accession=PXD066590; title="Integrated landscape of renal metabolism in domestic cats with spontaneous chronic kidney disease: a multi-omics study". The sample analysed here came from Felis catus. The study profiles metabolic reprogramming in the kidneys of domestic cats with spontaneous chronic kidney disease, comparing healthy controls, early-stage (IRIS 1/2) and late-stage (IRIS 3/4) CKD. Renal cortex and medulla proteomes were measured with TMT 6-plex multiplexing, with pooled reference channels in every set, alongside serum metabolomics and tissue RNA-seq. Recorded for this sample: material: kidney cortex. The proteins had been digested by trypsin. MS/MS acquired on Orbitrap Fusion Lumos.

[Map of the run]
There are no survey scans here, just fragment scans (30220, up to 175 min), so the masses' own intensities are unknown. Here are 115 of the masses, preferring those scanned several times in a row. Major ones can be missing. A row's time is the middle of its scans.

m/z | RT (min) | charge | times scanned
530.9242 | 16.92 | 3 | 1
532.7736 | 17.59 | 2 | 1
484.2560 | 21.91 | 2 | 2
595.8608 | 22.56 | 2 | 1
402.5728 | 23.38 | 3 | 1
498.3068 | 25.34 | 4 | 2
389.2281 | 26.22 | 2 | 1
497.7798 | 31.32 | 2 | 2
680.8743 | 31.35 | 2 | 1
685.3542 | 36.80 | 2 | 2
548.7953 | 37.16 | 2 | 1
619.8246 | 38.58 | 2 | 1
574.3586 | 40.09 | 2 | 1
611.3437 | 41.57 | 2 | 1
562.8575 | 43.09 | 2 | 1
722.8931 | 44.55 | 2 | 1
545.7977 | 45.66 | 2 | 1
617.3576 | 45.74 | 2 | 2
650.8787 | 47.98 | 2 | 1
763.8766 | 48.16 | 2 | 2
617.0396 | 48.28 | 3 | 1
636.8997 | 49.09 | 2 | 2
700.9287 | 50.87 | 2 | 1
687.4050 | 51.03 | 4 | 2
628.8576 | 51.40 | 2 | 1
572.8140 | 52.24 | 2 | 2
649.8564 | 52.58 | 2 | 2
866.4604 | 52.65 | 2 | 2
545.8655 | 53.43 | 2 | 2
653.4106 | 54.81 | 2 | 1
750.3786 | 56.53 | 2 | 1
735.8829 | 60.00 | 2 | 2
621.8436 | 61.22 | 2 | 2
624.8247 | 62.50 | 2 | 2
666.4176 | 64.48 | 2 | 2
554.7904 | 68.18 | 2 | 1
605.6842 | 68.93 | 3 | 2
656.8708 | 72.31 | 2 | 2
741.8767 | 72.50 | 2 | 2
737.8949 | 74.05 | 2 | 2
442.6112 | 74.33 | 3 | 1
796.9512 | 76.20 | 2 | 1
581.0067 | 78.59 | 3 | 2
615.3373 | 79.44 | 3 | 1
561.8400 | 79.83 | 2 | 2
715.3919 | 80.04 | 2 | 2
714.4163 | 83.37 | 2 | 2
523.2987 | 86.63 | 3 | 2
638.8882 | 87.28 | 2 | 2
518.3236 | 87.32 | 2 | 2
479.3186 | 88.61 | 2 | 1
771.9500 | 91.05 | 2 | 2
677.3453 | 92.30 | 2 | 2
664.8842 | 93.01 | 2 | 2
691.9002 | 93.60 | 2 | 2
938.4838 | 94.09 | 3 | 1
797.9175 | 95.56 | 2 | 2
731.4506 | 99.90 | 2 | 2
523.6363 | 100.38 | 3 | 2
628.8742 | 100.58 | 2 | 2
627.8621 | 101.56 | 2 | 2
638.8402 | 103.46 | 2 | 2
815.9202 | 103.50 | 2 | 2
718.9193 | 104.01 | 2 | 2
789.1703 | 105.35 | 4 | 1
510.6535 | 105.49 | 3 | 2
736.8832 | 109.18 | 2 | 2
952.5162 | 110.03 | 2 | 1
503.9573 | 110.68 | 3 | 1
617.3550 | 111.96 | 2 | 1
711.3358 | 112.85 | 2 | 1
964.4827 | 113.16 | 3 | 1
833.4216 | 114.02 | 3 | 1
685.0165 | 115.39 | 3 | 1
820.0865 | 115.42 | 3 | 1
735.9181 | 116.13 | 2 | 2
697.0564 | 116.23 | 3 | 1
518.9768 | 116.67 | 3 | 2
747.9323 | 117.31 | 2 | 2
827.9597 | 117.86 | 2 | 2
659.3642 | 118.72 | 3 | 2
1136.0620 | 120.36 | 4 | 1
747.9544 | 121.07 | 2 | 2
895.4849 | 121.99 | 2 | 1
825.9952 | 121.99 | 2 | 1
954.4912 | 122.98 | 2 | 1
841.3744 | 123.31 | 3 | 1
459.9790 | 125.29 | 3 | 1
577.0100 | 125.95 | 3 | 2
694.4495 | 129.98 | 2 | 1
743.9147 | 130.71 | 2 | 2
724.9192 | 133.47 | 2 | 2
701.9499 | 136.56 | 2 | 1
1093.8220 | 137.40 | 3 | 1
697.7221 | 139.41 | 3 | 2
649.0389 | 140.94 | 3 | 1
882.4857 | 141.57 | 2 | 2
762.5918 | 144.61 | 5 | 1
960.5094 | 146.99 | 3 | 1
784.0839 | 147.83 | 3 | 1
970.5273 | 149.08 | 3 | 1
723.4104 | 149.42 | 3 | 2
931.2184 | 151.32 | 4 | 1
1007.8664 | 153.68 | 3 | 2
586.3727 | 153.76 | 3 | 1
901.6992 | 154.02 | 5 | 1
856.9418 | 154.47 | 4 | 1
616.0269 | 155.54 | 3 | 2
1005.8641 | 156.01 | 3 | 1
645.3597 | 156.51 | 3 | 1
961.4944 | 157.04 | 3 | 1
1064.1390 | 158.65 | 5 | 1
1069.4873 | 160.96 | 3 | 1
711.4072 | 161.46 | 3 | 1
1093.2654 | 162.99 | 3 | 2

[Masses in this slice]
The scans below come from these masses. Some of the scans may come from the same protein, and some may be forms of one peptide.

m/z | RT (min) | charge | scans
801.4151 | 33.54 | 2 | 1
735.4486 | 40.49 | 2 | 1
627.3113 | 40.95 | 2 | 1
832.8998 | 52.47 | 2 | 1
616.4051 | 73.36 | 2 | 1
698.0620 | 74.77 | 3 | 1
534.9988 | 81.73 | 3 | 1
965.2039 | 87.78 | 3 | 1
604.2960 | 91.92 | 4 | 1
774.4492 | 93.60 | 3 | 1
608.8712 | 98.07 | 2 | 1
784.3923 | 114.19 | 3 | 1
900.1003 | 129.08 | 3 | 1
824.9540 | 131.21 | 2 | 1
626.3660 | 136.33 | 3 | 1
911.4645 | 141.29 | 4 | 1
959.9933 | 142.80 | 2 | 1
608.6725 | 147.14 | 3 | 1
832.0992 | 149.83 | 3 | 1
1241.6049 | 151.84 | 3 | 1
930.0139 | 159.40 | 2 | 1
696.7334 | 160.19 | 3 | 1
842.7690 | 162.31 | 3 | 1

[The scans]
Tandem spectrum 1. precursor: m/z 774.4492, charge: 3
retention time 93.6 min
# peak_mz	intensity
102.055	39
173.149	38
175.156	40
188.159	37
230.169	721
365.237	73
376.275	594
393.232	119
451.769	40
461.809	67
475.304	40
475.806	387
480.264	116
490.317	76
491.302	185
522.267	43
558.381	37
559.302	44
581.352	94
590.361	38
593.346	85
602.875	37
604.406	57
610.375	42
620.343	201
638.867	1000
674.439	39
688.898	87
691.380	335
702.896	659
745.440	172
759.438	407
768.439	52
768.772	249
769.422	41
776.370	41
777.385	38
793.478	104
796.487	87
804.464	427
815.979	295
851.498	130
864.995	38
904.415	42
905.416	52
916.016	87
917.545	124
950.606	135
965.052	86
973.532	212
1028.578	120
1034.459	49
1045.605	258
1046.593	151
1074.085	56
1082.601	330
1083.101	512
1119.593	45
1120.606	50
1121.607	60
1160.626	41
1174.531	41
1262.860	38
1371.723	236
Possible peptides:
- [TMT6plex]-YSLK[TMT6plex]PNDQILAEDK[TMT6plex] (0.99)
Fragment ions:
102.06,immonium E
230.17,tag ion
365.24,a(1)
376.28,y(1)
393.23,b(1)
475.81,b(4) 2+
480.26,b(2)
491.30,y(2)
558.38,int SLK[TMT6plex]
581.35,b(6) 2+
593.35,b(3)
620.34,y(3)
638.87,b(7) 2+
691.38,y(4)
702.90,b(8) 2+
759.44,b(9) 2+
768.44,parent-H2O 3+
768.77,parent-NH3 3+
804.46,y(5)
815.98,b(10) 2+
851.50,b(11) 2+
865.00,y(11) 2+
916.02,b(12) 2+
917.55,y(6)
950.61,b(4)
965.05,y(13) 2+
973.53,b(13) 2+
1028.58,y(7)-NH3
1045.61,y(7)
1160.63,y(8)
1371.72,y(10)

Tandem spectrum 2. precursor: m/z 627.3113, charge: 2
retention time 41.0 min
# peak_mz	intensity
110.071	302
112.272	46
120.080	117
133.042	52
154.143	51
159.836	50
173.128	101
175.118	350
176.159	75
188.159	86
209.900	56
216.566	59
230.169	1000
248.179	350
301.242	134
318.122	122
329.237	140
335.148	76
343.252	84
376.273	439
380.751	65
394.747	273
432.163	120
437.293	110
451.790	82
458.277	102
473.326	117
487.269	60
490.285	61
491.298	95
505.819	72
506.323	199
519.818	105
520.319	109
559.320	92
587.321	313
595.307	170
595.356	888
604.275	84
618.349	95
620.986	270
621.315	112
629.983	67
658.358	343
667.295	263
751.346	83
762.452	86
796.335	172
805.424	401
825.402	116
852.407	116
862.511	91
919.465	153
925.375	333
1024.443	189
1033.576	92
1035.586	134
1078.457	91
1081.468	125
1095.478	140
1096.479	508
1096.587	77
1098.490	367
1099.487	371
Possible peptides:
- [TMT6plex]-VEEAFNC[Carbamidomethyl]R (0.99)
Fragment ions:
120.08,immonium F
133.04,immonium C(cam)
175.12,y(1)
230.17,tag ion
301.24,a(1)
318.12,y(2)-NH3
329.24,b(1)
335.15,y(2)
432.16,y(3)-NH3
458.28,b(2)
559.32,a(3)
587.32,b(3)
658.36,b(4)
667.30,y(5)
796.34,y(6)
805.42,b(5)
919.47,b(6)
925.38,y(7)

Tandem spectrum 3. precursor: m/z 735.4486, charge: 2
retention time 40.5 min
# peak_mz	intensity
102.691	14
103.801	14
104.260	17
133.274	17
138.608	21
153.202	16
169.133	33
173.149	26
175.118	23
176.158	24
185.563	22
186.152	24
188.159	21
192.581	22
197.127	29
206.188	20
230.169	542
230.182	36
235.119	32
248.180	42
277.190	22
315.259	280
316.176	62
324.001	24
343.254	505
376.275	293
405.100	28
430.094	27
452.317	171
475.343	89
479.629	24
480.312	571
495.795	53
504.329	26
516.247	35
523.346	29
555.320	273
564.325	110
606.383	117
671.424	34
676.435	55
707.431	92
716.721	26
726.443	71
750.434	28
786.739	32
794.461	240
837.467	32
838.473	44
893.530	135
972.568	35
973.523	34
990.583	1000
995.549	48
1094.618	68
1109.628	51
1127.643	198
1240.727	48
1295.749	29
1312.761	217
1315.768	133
Possible peptides:
- [TMT6plex]-IHPVSTMVK[TMT6plex] (0.99)
Fragment ions:
169.13,int PV-CO
197.13,int PV
230.17,tag ion
235.12,int HP
315.26,a(1)
343.25,b(1)
376.28,y(1)
452.32,a(2)
475.34,y(2)
480.31,b(2)
495.80,y(7) 2+
516.25,int PVSTM
555.32,y(8)-H2O 2+
564.33,y(8) 2+
606.38,y(3)
676.44,b(4)
707.43,y(4)
726.44,parent-H2O 2+
794.46,y(5)
893.53,y(6)
972.57,y(7)-H2O
990.58,y(7)
995.55,b(7)
1094.62,b(8)
1109.63,y(8)-H2O
1127.64,y(8)

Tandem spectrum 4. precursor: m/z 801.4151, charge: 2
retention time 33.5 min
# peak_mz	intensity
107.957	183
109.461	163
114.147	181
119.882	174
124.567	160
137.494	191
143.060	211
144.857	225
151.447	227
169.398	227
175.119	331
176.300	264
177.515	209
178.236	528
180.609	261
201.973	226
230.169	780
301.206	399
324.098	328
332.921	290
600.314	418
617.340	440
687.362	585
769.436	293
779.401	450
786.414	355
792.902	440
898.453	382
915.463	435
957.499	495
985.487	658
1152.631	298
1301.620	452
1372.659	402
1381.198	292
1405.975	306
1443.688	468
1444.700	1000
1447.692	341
Possible peptides:
- [TMT6plex]-AGGGNTPGGSPPFTR (0.90)
Fragment ions:
175.12,y(1)
230.17,tag ion
301.21,b(1)
600.31,y(5)-NH3
617.34,y(5)
687.36,b(6)
792.90,parent-NH3 2+
898.45,b(9)
915.46,y(9)
957.50,a(10)
985.49,b(10)
1301.62,y(14)

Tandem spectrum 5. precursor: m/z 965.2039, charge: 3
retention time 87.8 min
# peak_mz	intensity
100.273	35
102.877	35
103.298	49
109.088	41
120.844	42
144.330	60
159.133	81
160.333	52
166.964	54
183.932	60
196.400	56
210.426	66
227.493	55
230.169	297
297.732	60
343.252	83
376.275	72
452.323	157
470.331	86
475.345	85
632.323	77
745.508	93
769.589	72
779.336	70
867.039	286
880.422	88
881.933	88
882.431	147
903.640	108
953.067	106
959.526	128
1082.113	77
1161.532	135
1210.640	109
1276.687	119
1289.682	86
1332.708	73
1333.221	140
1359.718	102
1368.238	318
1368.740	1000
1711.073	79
Possible peptides:
- [TMT6plex]-LC[Carbamidomethyl]EVEEGDK[TMT6plex]EDIDK[TMT6plex]AVK[TMT6plex] (0.99)
Fragment ions:
230.17,tag ion
343.25,b(1)
376.28,y(1)
452.32,y(4) 2+
475.35,y(2)
632.32,b(3)
867.04,y(9) 2+
881.93,b(11) 2+
882.43,b(11) 2+ M+1
903.64,y(4)
953.07,y(11) 2+
959.53,parent-NH3 3+
1082.11,y(13) 2+
1161.53,b(8)

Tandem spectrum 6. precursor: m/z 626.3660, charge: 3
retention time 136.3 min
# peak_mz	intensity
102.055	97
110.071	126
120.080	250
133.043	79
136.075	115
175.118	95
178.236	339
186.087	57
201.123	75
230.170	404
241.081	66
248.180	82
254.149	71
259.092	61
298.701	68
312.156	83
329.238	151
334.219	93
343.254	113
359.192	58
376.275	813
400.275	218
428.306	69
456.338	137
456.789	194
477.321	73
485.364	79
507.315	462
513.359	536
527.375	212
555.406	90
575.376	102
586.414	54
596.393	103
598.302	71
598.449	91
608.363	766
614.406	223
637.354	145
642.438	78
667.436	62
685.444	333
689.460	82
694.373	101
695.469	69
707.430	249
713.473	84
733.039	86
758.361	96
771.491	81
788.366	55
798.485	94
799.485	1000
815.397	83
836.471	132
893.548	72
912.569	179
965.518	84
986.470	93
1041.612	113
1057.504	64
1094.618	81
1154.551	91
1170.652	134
Possible peptides:
- [TMT6plex]-LLASANLEEVTMK[TMT6plex] (0.99)
Fragment ions:
102.06,immonium E
186.09,int AN
201.12,int VT
230.17,tag ion
241.08,int EE-H2O
259.09,int EE
343.25,b(1)
376.28,y(1)
456.34,b(2)
507.32,y(2)
527.38,b(3)
586.41,a(4)
596.39,b(4)-H2O
608.36,y(3)
614.41,b(4)
667.44,b(5)-H2O
685.44,b(5)
707.43,y(4)
771.49,a(6)
799.49,b(6)
836.47,y(5)
912.57,b(7)
965.52,y(6)
1041.61,b(8)
1170.65,b(9)

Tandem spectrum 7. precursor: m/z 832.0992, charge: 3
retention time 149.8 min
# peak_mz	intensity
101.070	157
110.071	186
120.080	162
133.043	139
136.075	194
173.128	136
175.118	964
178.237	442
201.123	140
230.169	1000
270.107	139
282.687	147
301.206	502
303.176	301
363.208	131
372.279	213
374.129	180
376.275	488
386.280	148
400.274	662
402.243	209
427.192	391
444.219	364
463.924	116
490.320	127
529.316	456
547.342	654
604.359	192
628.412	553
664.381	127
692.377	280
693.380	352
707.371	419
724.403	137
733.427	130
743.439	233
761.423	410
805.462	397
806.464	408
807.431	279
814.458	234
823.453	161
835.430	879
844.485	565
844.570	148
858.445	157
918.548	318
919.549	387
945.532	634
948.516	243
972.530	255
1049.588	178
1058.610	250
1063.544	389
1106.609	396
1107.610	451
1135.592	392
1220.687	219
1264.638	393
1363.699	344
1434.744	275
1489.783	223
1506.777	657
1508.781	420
Possible peptides:
- [TMT6plex]-GIFC[Carbamidomethyl]QIDSGNDLTTDLIVQR (0.99)
Fragment ions:
101.07,immonium Q
120.08,immonium F
133.04,immonium C(cam)
175.12,y(1)
230.17,tag ion
303.18,y(2)
372.28,a(2)
374.13,int DSGN
400.27,b(2)
402.24,y(3)
547.34,b(3)
628.41,y(5)
707.37,b(4)
743.44,y(6)
807.43,a(5)
835.43,b(5)
844.49,y(7)
945.53,y(8)
948.52,b(6)
1058.61,y(9)
1063.54,b(7)

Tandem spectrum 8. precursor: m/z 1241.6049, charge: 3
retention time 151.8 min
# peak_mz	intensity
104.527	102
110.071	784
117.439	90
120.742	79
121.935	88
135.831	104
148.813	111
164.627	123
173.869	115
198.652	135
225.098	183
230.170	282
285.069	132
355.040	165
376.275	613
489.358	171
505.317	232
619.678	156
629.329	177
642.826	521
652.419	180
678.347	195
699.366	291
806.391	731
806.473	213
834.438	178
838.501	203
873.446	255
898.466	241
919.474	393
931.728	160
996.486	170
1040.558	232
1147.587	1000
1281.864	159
Possible peptides: unidentified

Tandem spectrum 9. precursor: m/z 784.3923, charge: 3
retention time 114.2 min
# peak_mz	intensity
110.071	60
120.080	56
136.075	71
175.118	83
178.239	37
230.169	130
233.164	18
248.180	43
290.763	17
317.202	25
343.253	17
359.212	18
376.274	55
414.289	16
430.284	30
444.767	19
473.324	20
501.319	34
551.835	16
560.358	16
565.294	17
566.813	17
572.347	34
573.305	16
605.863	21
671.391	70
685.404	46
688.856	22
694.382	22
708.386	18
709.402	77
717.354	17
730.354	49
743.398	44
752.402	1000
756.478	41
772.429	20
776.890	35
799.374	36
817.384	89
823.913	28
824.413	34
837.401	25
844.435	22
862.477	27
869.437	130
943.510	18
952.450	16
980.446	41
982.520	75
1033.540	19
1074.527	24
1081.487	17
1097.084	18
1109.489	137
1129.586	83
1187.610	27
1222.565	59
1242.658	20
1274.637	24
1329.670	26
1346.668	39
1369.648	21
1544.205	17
Possible peptides:
- [TMT6plex]-QQEDSYEIFIC[Carbamidomethyl]HANVIR (0.99)
Fragment ions:
110.07,immonium H
120.08,immonium F
136.08,immonium Y
175.12,y(1)
230.17,tag ion
565.29,y(9) 2+
572.35,y(5)
709.40,y(6)
730.35,b(4)
799.37,b(5)-H2O
817.38,b(5)
869.44,y(7)
952.45,a(6)
980.45,b(6)
982.52,y(8)
1081.49,a(7)
1109.49,b(7)
1129.59,y(9)
1222.57,b(8)
1369.65,b(9)

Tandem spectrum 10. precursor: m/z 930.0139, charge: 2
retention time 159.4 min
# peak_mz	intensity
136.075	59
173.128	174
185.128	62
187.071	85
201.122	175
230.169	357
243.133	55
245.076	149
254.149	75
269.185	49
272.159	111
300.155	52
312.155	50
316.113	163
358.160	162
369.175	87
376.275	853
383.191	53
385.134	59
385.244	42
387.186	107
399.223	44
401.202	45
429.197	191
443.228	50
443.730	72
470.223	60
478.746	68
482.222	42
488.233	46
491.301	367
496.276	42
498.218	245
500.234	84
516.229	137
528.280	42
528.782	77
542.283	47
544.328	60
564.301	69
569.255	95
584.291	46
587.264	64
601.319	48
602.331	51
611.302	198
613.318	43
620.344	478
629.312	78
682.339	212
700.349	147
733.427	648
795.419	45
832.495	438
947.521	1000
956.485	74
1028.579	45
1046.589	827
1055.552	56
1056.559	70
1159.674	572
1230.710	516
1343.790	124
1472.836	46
Possible peptides:
- SLADELALVDVLEDK[TMT6plex] (0.99)
Fragment ions:
173.13,a(2)
185.13,int LA
187.07,int AD
201.12,b(2)
230.17,tag ion
243.13,int EL
245.08,int DE
254.15,b(3)-H2O
272.16,b(3)
300.16,int LAD
316.11,int ADE
358.16,int DEL
369.18,b(4)-H2O
376.28,y(1)
387.19,b(4)
399.22,int ALVD
429.20,int LADE
488.23,a(5)
491.30,y(2)
498.22,b(5)-H2O
516.23,b(5)
601.32,a(6)
602.33,y(3)-H2O
611.30,b(6)-H2O
620.34,y(3)
629.31,b(6)
682.34,b(7)-H2O
700.35,b(7)
733.43,y(4)
795.42,b(8)-H2O
832.50,y(5)
947.52,y(6)
1028.58,y(7)-H2O
1046.59,y(7)
1159.67,y(8)
1230.71,y(9)
1343.79,y(10)
1472.84,y(11)

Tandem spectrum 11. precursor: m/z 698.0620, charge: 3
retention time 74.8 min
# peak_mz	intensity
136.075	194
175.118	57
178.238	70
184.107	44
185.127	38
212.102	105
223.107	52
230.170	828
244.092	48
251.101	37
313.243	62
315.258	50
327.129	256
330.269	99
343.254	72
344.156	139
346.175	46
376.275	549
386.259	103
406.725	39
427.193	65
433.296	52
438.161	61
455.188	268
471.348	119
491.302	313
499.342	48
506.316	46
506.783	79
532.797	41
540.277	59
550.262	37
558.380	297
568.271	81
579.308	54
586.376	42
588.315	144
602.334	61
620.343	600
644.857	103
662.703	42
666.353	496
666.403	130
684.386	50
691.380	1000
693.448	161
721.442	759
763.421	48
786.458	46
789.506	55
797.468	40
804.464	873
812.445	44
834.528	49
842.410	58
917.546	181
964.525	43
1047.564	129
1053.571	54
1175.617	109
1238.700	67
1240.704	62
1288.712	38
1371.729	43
Compared with scan 1, the neutral mass is about 229.16 Da lighter. The peaks in common include that scan's y(1), y(2), y(3), y(4), y(5), y(6) and y(10). Shifted by that mass, divided by the ion's charge: scan 1's b(2) to 251.10, b(4) to 721.44, b(8) 2+ to 588.32, b(9) 2+ to 644.86.
Possible peptides:
- YSLK[TMT6plex]PNDQILAEDK[TMT6plex] (0.99)
Fragment ions:
136.08,immonium Y
184.11,int PN-CO
185.13,int LA
212.10,int PN
223.11,a(2)
230.17,tag ion
244.09,int DQ
251.10,b(2)
327.13,int PND
346.18,b(3)-H2O
376.28,y(1)
455.19,int PNDQ
471.35,int LK[TMT6plex]
491.30,y(2)
558.38,int SLK[TMT6plex]
568.27,int PNDQI
579.31,b(8)-H2O 2+
588.32,b(8) 2+
602.33,y(3)-H2O
620.34,y(3)
644.86,b(9) 2+
684.39,int K[TMT6plex]PND
691.38,y(4)
693.45,a(4)
721.44,b(4)
786.46,y(5)-H2O
804.46,y(5)
917.55,y(6)
1047.56,b(7)
1175.62,b(8)
1288.71,b(9)
1371.73,y(10)

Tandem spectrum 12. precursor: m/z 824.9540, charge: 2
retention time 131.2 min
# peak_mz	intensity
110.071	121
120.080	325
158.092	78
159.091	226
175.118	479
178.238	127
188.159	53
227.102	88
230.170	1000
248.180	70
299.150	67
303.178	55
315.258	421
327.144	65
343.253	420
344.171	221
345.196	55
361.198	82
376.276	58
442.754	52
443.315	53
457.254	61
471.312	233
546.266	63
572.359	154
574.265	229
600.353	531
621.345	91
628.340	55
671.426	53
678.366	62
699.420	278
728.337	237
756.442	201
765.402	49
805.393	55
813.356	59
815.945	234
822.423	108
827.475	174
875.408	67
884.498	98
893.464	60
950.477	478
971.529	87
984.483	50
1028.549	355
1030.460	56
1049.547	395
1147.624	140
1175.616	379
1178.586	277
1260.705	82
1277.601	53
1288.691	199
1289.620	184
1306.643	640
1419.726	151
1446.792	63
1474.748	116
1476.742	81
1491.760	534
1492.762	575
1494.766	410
Possible peptides:
- [TMT6plex]-IQEVGAGSGFLWR (0.99)
Fragment ions:
120.08,immonium F
158.09,y(1)-NH3
159.09,immonium W
175.12,y(1)
230.17,tag ion
315.26,a(1)
343.25,b(1)
344.17,y(2)-NH3
361.20,y(2)
443.32,a(2)
457.25,y(3)-NH3
471.31,b(2)
572.36,a(3)
600.35,b(3)
621.35,y(4)
671.43,a(4)
678.37,y(5)
699.42,b(4)
756.44,b(5)
765.40,y(6)
805.39,y(7)-NH3
815.95,parent-H2O 2+
822.42,y(7)
827.48,b(6)
884.50,b(7)
893.46,y(8)
950.48,y(9)
971.53,b(8)
1028.55,b(9)
1049.55,y(10)
1147.62,a(10)
1175.62,b(10)
1178.59,y(11)
1260.71,a(11)
1288.69,b(11)
1289.62,y(12)-NH3
1306.64,y(12)

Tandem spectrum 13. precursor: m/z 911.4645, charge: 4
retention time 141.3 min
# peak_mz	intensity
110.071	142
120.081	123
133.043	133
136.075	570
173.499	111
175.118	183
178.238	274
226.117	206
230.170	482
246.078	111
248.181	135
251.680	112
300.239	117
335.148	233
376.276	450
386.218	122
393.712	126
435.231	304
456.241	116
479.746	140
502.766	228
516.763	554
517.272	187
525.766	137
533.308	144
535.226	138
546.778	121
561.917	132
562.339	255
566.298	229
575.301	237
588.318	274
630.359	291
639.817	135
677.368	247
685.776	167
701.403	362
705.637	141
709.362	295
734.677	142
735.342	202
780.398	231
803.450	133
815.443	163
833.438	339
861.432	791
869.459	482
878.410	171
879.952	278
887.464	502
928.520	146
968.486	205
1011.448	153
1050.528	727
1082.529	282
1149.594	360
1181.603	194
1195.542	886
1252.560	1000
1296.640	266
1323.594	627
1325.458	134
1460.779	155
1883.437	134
Possible peptides:
- [TMT6plex]-ETQLC[Carbamidomethyl]PPPPQIPNAQNMLTTVNYQDGEK[TMT6plex] via the M+1 peak (0.90)
Fragment ions:
133.04,immonium C(cam)
136.08,immonium Y
230.17,tag ion
376.28,y(1)
533.31,int PPPQI
562.34,y(3)
588.32,b(3)
630.36,int PPPPQI
677.37,y(4)
701.40,b(4)
833.44,a(5)
861.43,b(5)
968.49,y(6)
1082.53,y(7)
1181.60,y(8)

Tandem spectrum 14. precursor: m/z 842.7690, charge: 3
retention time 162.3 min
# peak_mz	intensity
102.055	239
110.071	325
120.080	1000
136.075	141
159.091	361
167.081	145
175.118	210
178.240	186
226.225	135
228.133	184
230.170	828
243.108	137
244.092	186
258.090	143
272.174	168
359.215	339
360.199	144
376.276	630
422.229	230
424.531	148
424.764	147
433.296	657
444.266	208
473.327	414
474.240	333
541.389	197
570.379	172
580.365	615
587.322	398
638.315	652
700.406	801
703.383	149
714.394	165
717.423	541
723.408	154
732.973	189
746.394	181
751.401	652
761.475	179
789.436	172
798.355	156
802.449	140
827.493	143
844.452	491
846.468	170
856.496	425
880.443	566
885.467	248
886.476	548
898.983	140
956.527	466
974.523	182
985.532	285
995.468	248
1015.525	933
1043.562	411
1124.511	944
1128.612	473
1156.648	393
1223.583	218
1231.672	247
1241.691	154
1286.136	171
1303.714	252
Possible peptides:
- [TMT6plex]-GMYGIEN[Deamidated]EVFLSLPC[Carbamidomethyl]ILNAR (0.99)
Fragment ions:
102.06,immonium E
120.08,immonium F
136.08,immonium Y
175.12,y(1)
230.17,tag ion
360.20,y(3)
422.23,y(7) 2+
638.32,b(4)
723.41,a(5)
746.39,y(6)
751.40,b(5)
880.44,b(6)
956.53,y(8)
995.47,b(7)
1043.56,y(9)
1124.51,b(8)
1156.65,y(10)
1223.58,b(9)
1303.71,y(11)

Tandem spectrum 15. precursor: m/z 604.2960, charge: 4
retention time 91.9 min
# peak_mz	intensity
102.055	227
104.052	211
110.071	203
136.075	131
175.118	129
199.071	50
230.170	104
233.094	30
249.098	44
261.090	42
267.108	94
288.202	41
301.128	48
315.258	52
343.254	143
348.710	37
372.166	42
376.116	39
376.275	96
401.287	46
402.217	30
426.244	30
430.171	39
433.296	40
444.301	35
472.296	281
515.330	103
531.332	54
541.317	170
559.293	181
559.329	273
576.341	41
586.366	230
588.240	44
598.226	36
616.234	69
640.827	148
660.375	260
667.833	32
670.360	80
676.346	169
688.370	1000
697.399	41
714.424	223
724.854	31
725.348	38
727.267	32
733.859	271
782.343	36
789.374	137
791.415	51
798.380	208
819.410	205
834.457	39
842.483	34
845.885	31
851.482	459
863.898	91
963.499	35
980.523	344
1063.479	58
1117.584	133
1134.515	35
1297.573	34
Possible peptides:
- [TMT6plex]-LESEMEDAYHEHQANLLR (0.99)
Fragment ions:
102.06,immonium E
104.05,immonium M
110.07,immonium H
136.08,immonium Y
175.12,y(1)
230.17,tag ion
233.09,int EM-CO
249.10,int HE-H2O
261.09,int EM
267.11,int HE
288.20,y(2)
301.13,int YH
315.26,a(1)
343.25,b(1)
372.17,int AYH
376.12,int MED
401.29,y(3)
426.24,y(7) 2+
430.17,int YHE
444.30,a(2)
472.30,b(2)
515.33,y(4)
531.33,a(3)
541.32,b(3)-H2O
559.29,y(9) 2+
559.33,b(3)
586.37,y(5)
640.83,y(10) 2+
660.38,a(4)
667.83,y(11)-NH3 2+
670.36,b(4)-H2O
676.35,y(11) 2+
688.37,b(4)
697.40,y(6)-NH3
714.42,y(6)
724.85,y(12)-H2O 2+
725.35,y(12)-NH3 2+
733.86,y(12) 2+
782.34,b(11) 2+
789.37,y(13)-H2O 2+
791.42,a(5)
798.38,y(13) 2+
819.41,b(5)
834.46,y(7)-NH3
851.48,y(7)
863.90,y(14) 2+
963.50,y(8)-NH3
980.52,y(8)
1063.48,b(7)
1117.58,y(9)
1134.52,b(8)
1297.57,b(9)

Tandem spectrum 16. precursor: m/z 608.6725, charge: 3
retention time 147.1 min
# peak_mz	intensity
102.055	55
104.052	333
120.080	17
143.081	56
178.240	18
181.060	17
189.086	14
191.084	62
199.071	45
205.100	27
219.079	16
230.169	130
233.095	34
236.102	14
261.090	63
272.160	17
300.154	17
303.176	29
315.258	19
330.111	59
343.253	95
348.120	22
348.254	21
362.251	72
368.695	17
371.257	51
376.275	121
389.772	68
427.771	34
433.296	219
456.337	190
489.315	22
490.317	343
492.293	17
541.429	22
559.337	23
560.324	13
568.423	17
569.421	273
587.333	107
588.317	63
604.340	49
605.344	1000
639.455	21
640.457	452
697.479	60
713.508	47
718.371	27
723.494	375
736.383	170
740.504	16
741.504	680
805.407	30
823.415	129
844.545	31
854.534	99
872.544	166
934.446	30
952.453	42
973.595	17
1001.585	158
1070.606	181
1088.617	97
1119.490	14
Possible peptides:
- [TMT6plex]-LLLATMESMN[Deamidated]GGK[TMT6plex] (0.99)
Fragment ions:
102.06,immonium E
104.05,immonium M
191.08,int SM-CO
205.10,int TM-CO
219.08,int SM
230.17,tag ion
233.10,int TM
261.09,int ME
303.18,y(4) 2+
315.26,a(1)
330.11,int MES-H2O
343.25,b(1)
348.12,int MES
368.70,y(5) 2+
376.28,y(1)
433.30,y(2)
456.34,b(2)
490.32,y(3)
541.43,a(3)
569.42,b(3)
587.33,y(4)-H2O
588.32,y(4)-NH3
605.34,y(4)
640.46,b(4)
713.51,a(5)
723.49,b(5)-H2O
736.38,y(5)
741.50,b(5)
805.41,y(6)-H2O
823.42,y(6)
844.55,a(6)
854.53,b(6)-H2O
872.54,b(6)
934.45,y(7)-H2O
952.45,y(7)
973.60,a(7)
1001.59,b(7)
1070.61,b(8)-H2O
1088.62,b(8)

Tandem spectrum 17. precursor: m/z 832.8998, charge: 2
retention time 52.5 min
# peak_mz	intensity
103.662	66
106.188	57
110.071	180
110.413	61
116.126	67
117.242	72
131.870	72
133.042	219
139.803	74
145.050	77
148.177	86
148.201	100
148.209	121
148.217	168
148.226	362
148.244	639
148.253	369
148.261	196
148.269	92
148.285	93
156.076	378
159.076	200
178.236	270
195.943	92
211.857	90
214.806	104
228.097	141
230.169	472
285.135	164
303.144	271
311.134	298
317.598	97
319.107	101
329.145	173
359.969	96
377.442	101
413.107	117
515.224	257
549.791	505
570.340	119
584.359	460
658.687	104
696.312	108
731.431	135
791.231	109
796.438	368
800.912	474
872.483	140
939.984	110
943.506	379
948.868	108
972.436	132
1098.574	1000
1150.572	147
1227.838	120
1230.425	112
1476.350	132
Possible peptides:
- TGC[Carbamidomethyl]TFPEK[TMT6plex]PDFH (0.99)
Fragment ions:
110.07,immonium H
133.04,immonium C(cam)
156.08,y(1)
159.08,b(2)
230.17,tag ion
285.14,y(2)-H2O
303.14,y(2)
319.11,b(3)
515.22,y(4)
549.79,y(7) 2+
570.34,int K[TMT6plex]PD
584.36,int PEK[TMT6plex]
731.43,int FPEK[TMT6plex]
796.44,int PEK[TMT6plex]PD
872.48,y(5)
943.51,int PEK[TMT6plex]PDF
1098.57,y(7)
1150.57,b(8)

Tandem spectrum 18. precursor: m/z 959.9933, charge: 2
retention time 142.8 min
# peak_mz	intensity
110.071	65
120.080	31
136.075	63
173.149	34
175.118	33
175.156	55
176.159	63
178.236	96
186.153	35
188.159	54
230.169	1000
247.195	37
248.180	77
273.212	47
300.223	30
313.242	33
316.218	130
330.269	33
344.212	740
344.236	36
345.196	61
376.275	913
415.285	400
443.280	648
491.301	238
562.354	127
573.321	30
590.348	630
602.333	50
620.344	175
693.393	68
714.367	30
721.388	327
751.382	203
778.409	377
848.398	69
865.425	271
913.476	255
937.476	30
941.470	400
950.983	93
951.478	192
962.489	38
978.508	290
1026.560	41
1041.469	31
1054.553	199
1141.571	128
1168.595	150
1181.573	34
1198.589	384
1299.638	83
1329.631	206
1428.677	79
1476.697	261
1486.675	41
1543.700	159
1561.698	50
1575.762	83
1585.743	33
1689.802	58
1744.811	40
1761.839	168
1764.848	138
Possible peptides:
- [TMT6plex]-NVFMGYLNMEDK[TMT6plex] (0.99)
Fragment ions:
120.08,immonium F
136.08,immonium Y
230.17,tag ion
316.22,a(1)
344.21,b(1)
376.28,y(1)
415.29,a(2)
443.28,b(2)
491.30,y(2)
562.35,a(3)
573.32,b(3)-NH3
590.35,b(3)
602.33,y(3)-H2O
620.34,y(3)
693.39,a(4)
721.39,b(4)
751.38,y(4)
778.41,b(5)
848.40,y(5)-NH3
865.43,y(5)
913.48,a(6)
941.47,b(6)
950.98,parent-H2O 2+
951.48,parent-NH3 2+
978.51,y(6)
1026.56,a(7)
1054.55,b(7)
1141.57,y(7)
1168.60,b(8)
1181.57,y(8)-NH3
1198.59,y(8)
1299.64,b(9)
1329.63,y(9)
1428.68,b(10)
1476.70,y(10)
1543.70,b(11)
1575.76,y(11)

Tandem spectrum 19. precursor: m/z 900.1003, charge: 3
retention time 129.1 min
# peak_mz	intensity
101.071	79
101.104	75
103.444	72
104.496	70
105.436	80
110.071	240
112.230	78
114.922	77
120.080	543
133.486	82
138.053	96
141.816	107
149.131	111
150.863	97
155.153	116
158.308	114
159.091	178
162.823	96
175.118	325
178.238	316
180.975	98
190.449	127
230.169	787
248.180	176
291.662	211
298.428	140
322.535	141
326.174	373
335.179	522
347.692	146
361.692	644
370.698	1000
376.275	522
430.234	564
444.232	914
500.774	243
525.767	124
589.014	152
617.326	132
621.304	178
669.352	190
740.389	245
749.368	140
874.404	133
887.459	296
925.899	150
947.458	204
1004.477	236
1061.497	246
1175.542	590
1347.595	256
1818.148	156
Possible peptides:
- [TMT6plex]-TNHSAFLFGFGDGGGGPTQTMVDR (0.99)
Fragment ions:
101.07,immonium Q
110.07,immonium H
120.08,immonium F
175.12,y(1)
230.17,tag ion
291.66,b(3) 2+
326.17,b(4)-H2O 2+
335.18,b(4) 2+
361.69,b(5)-H2O 2+
370.70,b(5) 2+
444.23,b(6) 2+
500.77,b(7) 2+
621.30,y(5)
669.35,b(4)
740.39,b(5)
749.37,y(6)
887.46,b(6)
947.46,y(8)
1004.48,y(9)
1061.50,y(10)
1175.54,y(12)
1347.60,y(14)

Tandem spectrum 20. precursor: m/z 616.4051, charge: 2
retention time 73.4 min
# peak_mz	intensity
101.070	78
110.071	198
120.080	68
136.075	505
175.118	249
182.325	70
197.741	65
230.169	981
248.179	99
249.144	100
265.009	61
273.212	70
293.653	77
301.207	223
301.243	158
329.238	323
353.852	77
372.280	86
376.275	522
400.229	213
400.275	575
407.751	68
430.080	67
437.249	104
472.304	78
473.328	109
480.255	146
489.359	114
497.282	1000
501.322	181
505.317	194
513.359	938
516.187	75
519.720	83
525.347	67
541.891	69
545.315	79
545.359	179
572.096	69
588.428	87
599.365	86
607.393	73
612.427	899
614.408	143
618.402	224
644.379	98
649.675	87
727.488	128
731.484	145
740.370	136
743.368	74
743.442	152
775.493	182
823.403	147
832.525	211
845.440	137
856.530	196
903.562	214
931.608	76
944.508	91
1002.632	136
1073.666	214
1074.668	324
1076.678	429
Possible peptides:
- [TMT6plex]-AVTIIEK[TMT6plex] (0.99)
Fragment ions:
230.17,tag ion
273.21,a(1)
301.21,b(1)
372.28,a(2)
376.28,y(1)
400.28,b(2)
473.33,a(3)
501.32,b(3)
505.32,y(2)
607.39,parent-H2O 2+
614.41,b(4)
618.40,y(3)
727.49,b(5)
731.48,y(4)
832.53,y(5)
856.53,b(6)
931.61,y(6)

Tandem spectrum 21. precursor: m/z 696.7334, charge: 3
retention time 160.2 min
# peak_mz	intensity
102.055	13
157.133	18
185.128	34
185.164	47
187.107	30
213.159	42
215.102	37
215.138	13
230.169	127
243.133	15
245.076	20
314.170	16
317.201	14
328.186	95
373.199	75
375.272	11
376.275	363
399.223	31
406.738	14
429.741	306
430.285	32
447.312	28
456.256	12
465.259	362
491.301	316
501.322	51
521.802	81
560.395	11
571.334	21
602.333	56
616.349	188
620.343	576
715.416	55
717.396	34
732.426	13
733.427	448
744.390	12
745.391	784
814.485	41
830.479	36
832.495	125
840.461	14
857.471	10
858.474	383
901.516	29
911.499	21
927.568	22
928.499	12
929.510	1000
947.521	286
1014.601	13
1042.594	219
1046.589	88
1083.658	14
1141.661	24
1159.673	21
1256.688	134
Relative to scan 10, this peptide measures about 229.17 Da heavier. Shared peaks include scan 10's y(1), y(2), y(3), y(4), y(5), y(6), y(7) and y(8). Moved by the same mass: scan 10's b(2) to 430.29, b(3) to 501.32, b(4) to 616.35, b(5) to 745.39, b(6) to 858.47.
Possible peptides:
- [TMT6plex]-SLADELALVDVLEDK[TMT6plex] (0.99)
Fragment ions:
102.06,immonium E
157.13,int LA-CO
185.13,int LA
185.16,int LV-CO
187.11,int VD-CO
213.16,int LV
215.10,int VD
215.14,int EL-CO
230.17,tag ion
243.13,int EL
245.08,int DE
314.17,int ELA
317.20,b(1)
328.19,int LVD
376.28,y(1)
399.22,int ALVD
430.29,b(2)
465.26,y(6)-H2O 2+
491.30,y(2)
501.32,b(3)
571.33,y(8)-H2O 2+
602.33,y(3)-H2O
616.35,b(4)
620.34,y(3)
715.42,y(4)-H2O
717.40,a(5)
733.43,y(4)
745.39,b(5)
814.49,y(5)-H2O
830.48,a(6)
832.50,y(5)
840.46,b(6)-H2O
858.47,b(6)
901.52,a(7)
911.50,b(7)-H2O
929.51,b(7)
947.52,y(6)
1014.60,a(8)
1042.59,b(8)
1046.59,y(7)
1141.66,b(9)
1159.67,y(8)
1256.69,b(10)

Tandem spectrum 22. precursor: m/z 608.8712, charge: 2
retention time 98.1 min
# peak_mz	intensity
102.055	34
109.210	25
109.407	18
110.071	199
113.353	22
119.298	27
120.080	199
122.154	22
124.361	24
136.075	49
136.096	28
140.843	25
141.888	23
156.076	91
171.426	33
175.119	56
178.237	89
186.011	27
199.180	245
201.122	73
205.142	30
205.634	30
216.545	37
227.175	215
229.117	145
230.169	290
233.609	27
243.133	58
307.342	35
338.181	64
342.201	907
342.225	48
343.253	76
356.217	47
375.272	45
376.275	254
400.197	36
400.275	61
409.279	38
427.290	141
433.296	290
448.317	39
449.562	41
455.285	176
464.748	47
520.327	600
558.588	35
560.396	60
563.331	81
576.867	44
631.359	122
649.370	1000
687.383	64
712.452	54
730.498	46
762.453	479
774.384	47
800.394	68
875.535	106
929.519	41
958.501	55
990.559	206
Possible peptides:
- ILDLIESGK[TMT6plex] (0.99)
Fragment ions:
102.06,immonium E
199.18,a(2)
201.12,int LD-CO
227.18,b(2)
229.12,int LD
230.17,tag ion
243.13,int IE
342.20,b(3)
356.22,int LIE
376.28,y(1)
427.29,a(4)
433.30,y(2)
455.29,b(4)
520.33,y(3)
631.36,y(4)-H2O
649.37,y(4)
762.45,y(5)
875.54,y(6)
990.56,y(7)

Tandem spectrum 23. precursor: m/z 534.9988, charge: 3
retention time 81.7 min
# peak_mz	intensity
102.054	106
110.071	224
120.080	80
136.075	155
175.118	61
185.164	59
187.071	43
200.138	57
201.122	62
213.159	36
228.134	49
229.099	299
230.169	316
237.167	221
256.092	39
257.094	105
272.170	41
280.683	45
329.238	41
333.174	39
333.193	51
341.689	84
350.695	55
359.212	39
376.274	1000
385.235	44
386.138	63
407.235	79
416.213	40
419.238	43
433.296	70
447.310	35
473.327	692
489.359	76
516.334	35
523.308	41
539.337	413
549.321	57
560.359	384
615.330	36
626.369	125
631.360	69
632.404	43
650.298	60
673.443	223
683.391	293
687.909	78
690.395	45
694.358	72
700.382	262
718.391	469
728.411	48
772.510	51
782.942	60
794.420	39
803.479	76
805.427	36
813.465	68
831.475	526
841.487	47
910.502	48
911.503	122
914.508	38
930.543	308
Possible peptides:
- [TMT6plex]-VTNSSIVISPK[TMT6plex] (0.99)
Fragment ions:
185.16,int IV-CO
201.12,int SI
213.16,int IV
230.17,tag ion
237.17,y(2) 2+
272.17,y(3)-NH3 2+
280.68,y(3) 2+
329.24,b(1)
376.27,y(1)
473.33,y(2)
516.33,a(3)
560.36,y(3)
631.36,b(4)
673.44,y(4)
690.40,a(5)
700.38,b(5)-H2O
718.39,b(5)
772.51,y(5)
803.48,a(6)
813.47,b(6)-H2O
831.48,b(6)
930.54,b(7)

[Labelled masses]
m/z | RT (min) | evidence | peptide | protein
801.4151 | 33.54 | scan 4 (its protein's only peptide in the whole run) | [TMT6plex]-AGGGNTPGGSPPFTR | JUN (rests on one peptide)
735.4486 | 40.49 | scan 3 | [TMT6plex]-IHPVSTMVK[TMT6plex] | LDHB
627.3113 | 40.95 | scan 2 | [TMT6plex]-VEEAFNC[Carbamidomethyl]R | THOP1
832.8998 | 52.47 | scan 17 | TGC[Carbamidomethyl]TFPEK[TMT6plex]PDFH | ADK
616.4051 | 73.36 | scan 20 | [TMT6plex]-AVTIIEK[TMT6plex] | SYNE2
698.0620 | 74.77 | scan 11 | YSLK[TMT6plex]PNDQILAEDK[TMT6plex] | ADK
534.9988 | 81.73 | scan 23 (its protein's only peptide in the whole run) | [TMT6plex]-VTNSSIVISPK[TMT6plex] | FBXO6 (rests on one peptide)
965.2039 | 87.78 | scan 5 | [TMT6plex]-LC[Carbamidomethyl]EVEEGDK[TMT6plex]EDIDK[TMT6plex]AVK[TMT6plex] | ALDH1A1
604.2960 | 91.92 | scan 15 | [TMT6plex]-LESEMEDAYHEHQANLLR | SFPQ
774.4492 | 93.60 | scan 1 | [TMT6plex]-YSLK[TMT6plex]PNDQILAEDK[TMT6plex] | ADK
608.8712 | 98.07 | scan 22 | ILDLIESGK[TMT6plex] | ALDH1A1
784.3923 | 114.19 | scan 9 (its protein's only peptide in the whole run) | [TMT6plex]-QQEDSYEIFIC[Carbamidomethyl]HANVIR | PGAM5 (rests on one peptide)
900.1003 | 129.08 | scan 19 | [TMT6plex]-TNHSAFLFGFGDGGGGPTQTMVDR | MAN2C1
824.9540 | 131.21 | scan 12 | [TMT6plex]-IQEVGAGSGFLWR | ACSBG1
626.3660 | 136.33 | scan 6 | [TMT6plex]-LLASANLEEVTMK[TMT6plex] | DEK
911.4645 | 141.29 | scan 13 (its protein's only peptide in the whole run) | [TMT6plex]-ETQLC[Carbamidomethyl]PPPPQIPNAQNMLTTVNYQDGEK[TMT6plex] via the M+1 peak | CFHR5 (rests on one peptide)
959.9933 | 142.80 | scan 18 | [TMT6plex]-NVFMGYLNMEDK[TMT6plex] | ACSBG1
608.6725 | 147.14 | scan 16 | [TMT6plex]-LLLATMESMN[Deamidated]GGK[TMT6plex] | ALDH1A1
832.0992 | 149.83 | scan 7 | [TMT6plex]-GIFC[Carbamidomethyl]QIDSGNDLTTDLIVQR | PCYT2
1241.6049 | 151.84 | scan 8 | unknown | -
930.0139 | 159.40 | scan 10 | SLADELALVDVLEDK[TMT6plex] | LDHB
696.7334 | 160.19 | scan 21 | [TMT6plex]-SLADELALVDVLEDK[TMT6plex] | LDHB
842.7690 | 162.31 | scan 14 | [TMT6plex]-GMYGIEN[Deamidated]EVFLSLPC[Carbamidomethyl]ILNAR | LDHB

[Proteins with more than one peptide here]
- Scans 1, 11 and 17: 2 peptides of Adenosine kinase (ADK, A0ABI8A0C3). These scans cover residues 77-90 and 380-391 of its 391 residues.
- Scans 3, 10, 14 and 21: 3 peptides of L-lactate dehydrogenase (LDHB, A0ABI7YQD8). These scans cover residues 61-75 and 288-316 of its 351 residues.
- Scans 5, 16 and 22: 3 peptides of Aldehyde dehydrogenase domain-containing protein (ALDH1A1, A0ABI7Y9T4). These scans cover residues 49-65, 101-113 and 354-362 of its 501 residues.
- Scans 12 and 18: 2 peptides of Long-chain-fatty-acid--CoA ligase ACSBG1 (ACSBG1, A0ABI7Z3X1). These scans cover residues 454-466 and 592-603 of its 792 residues.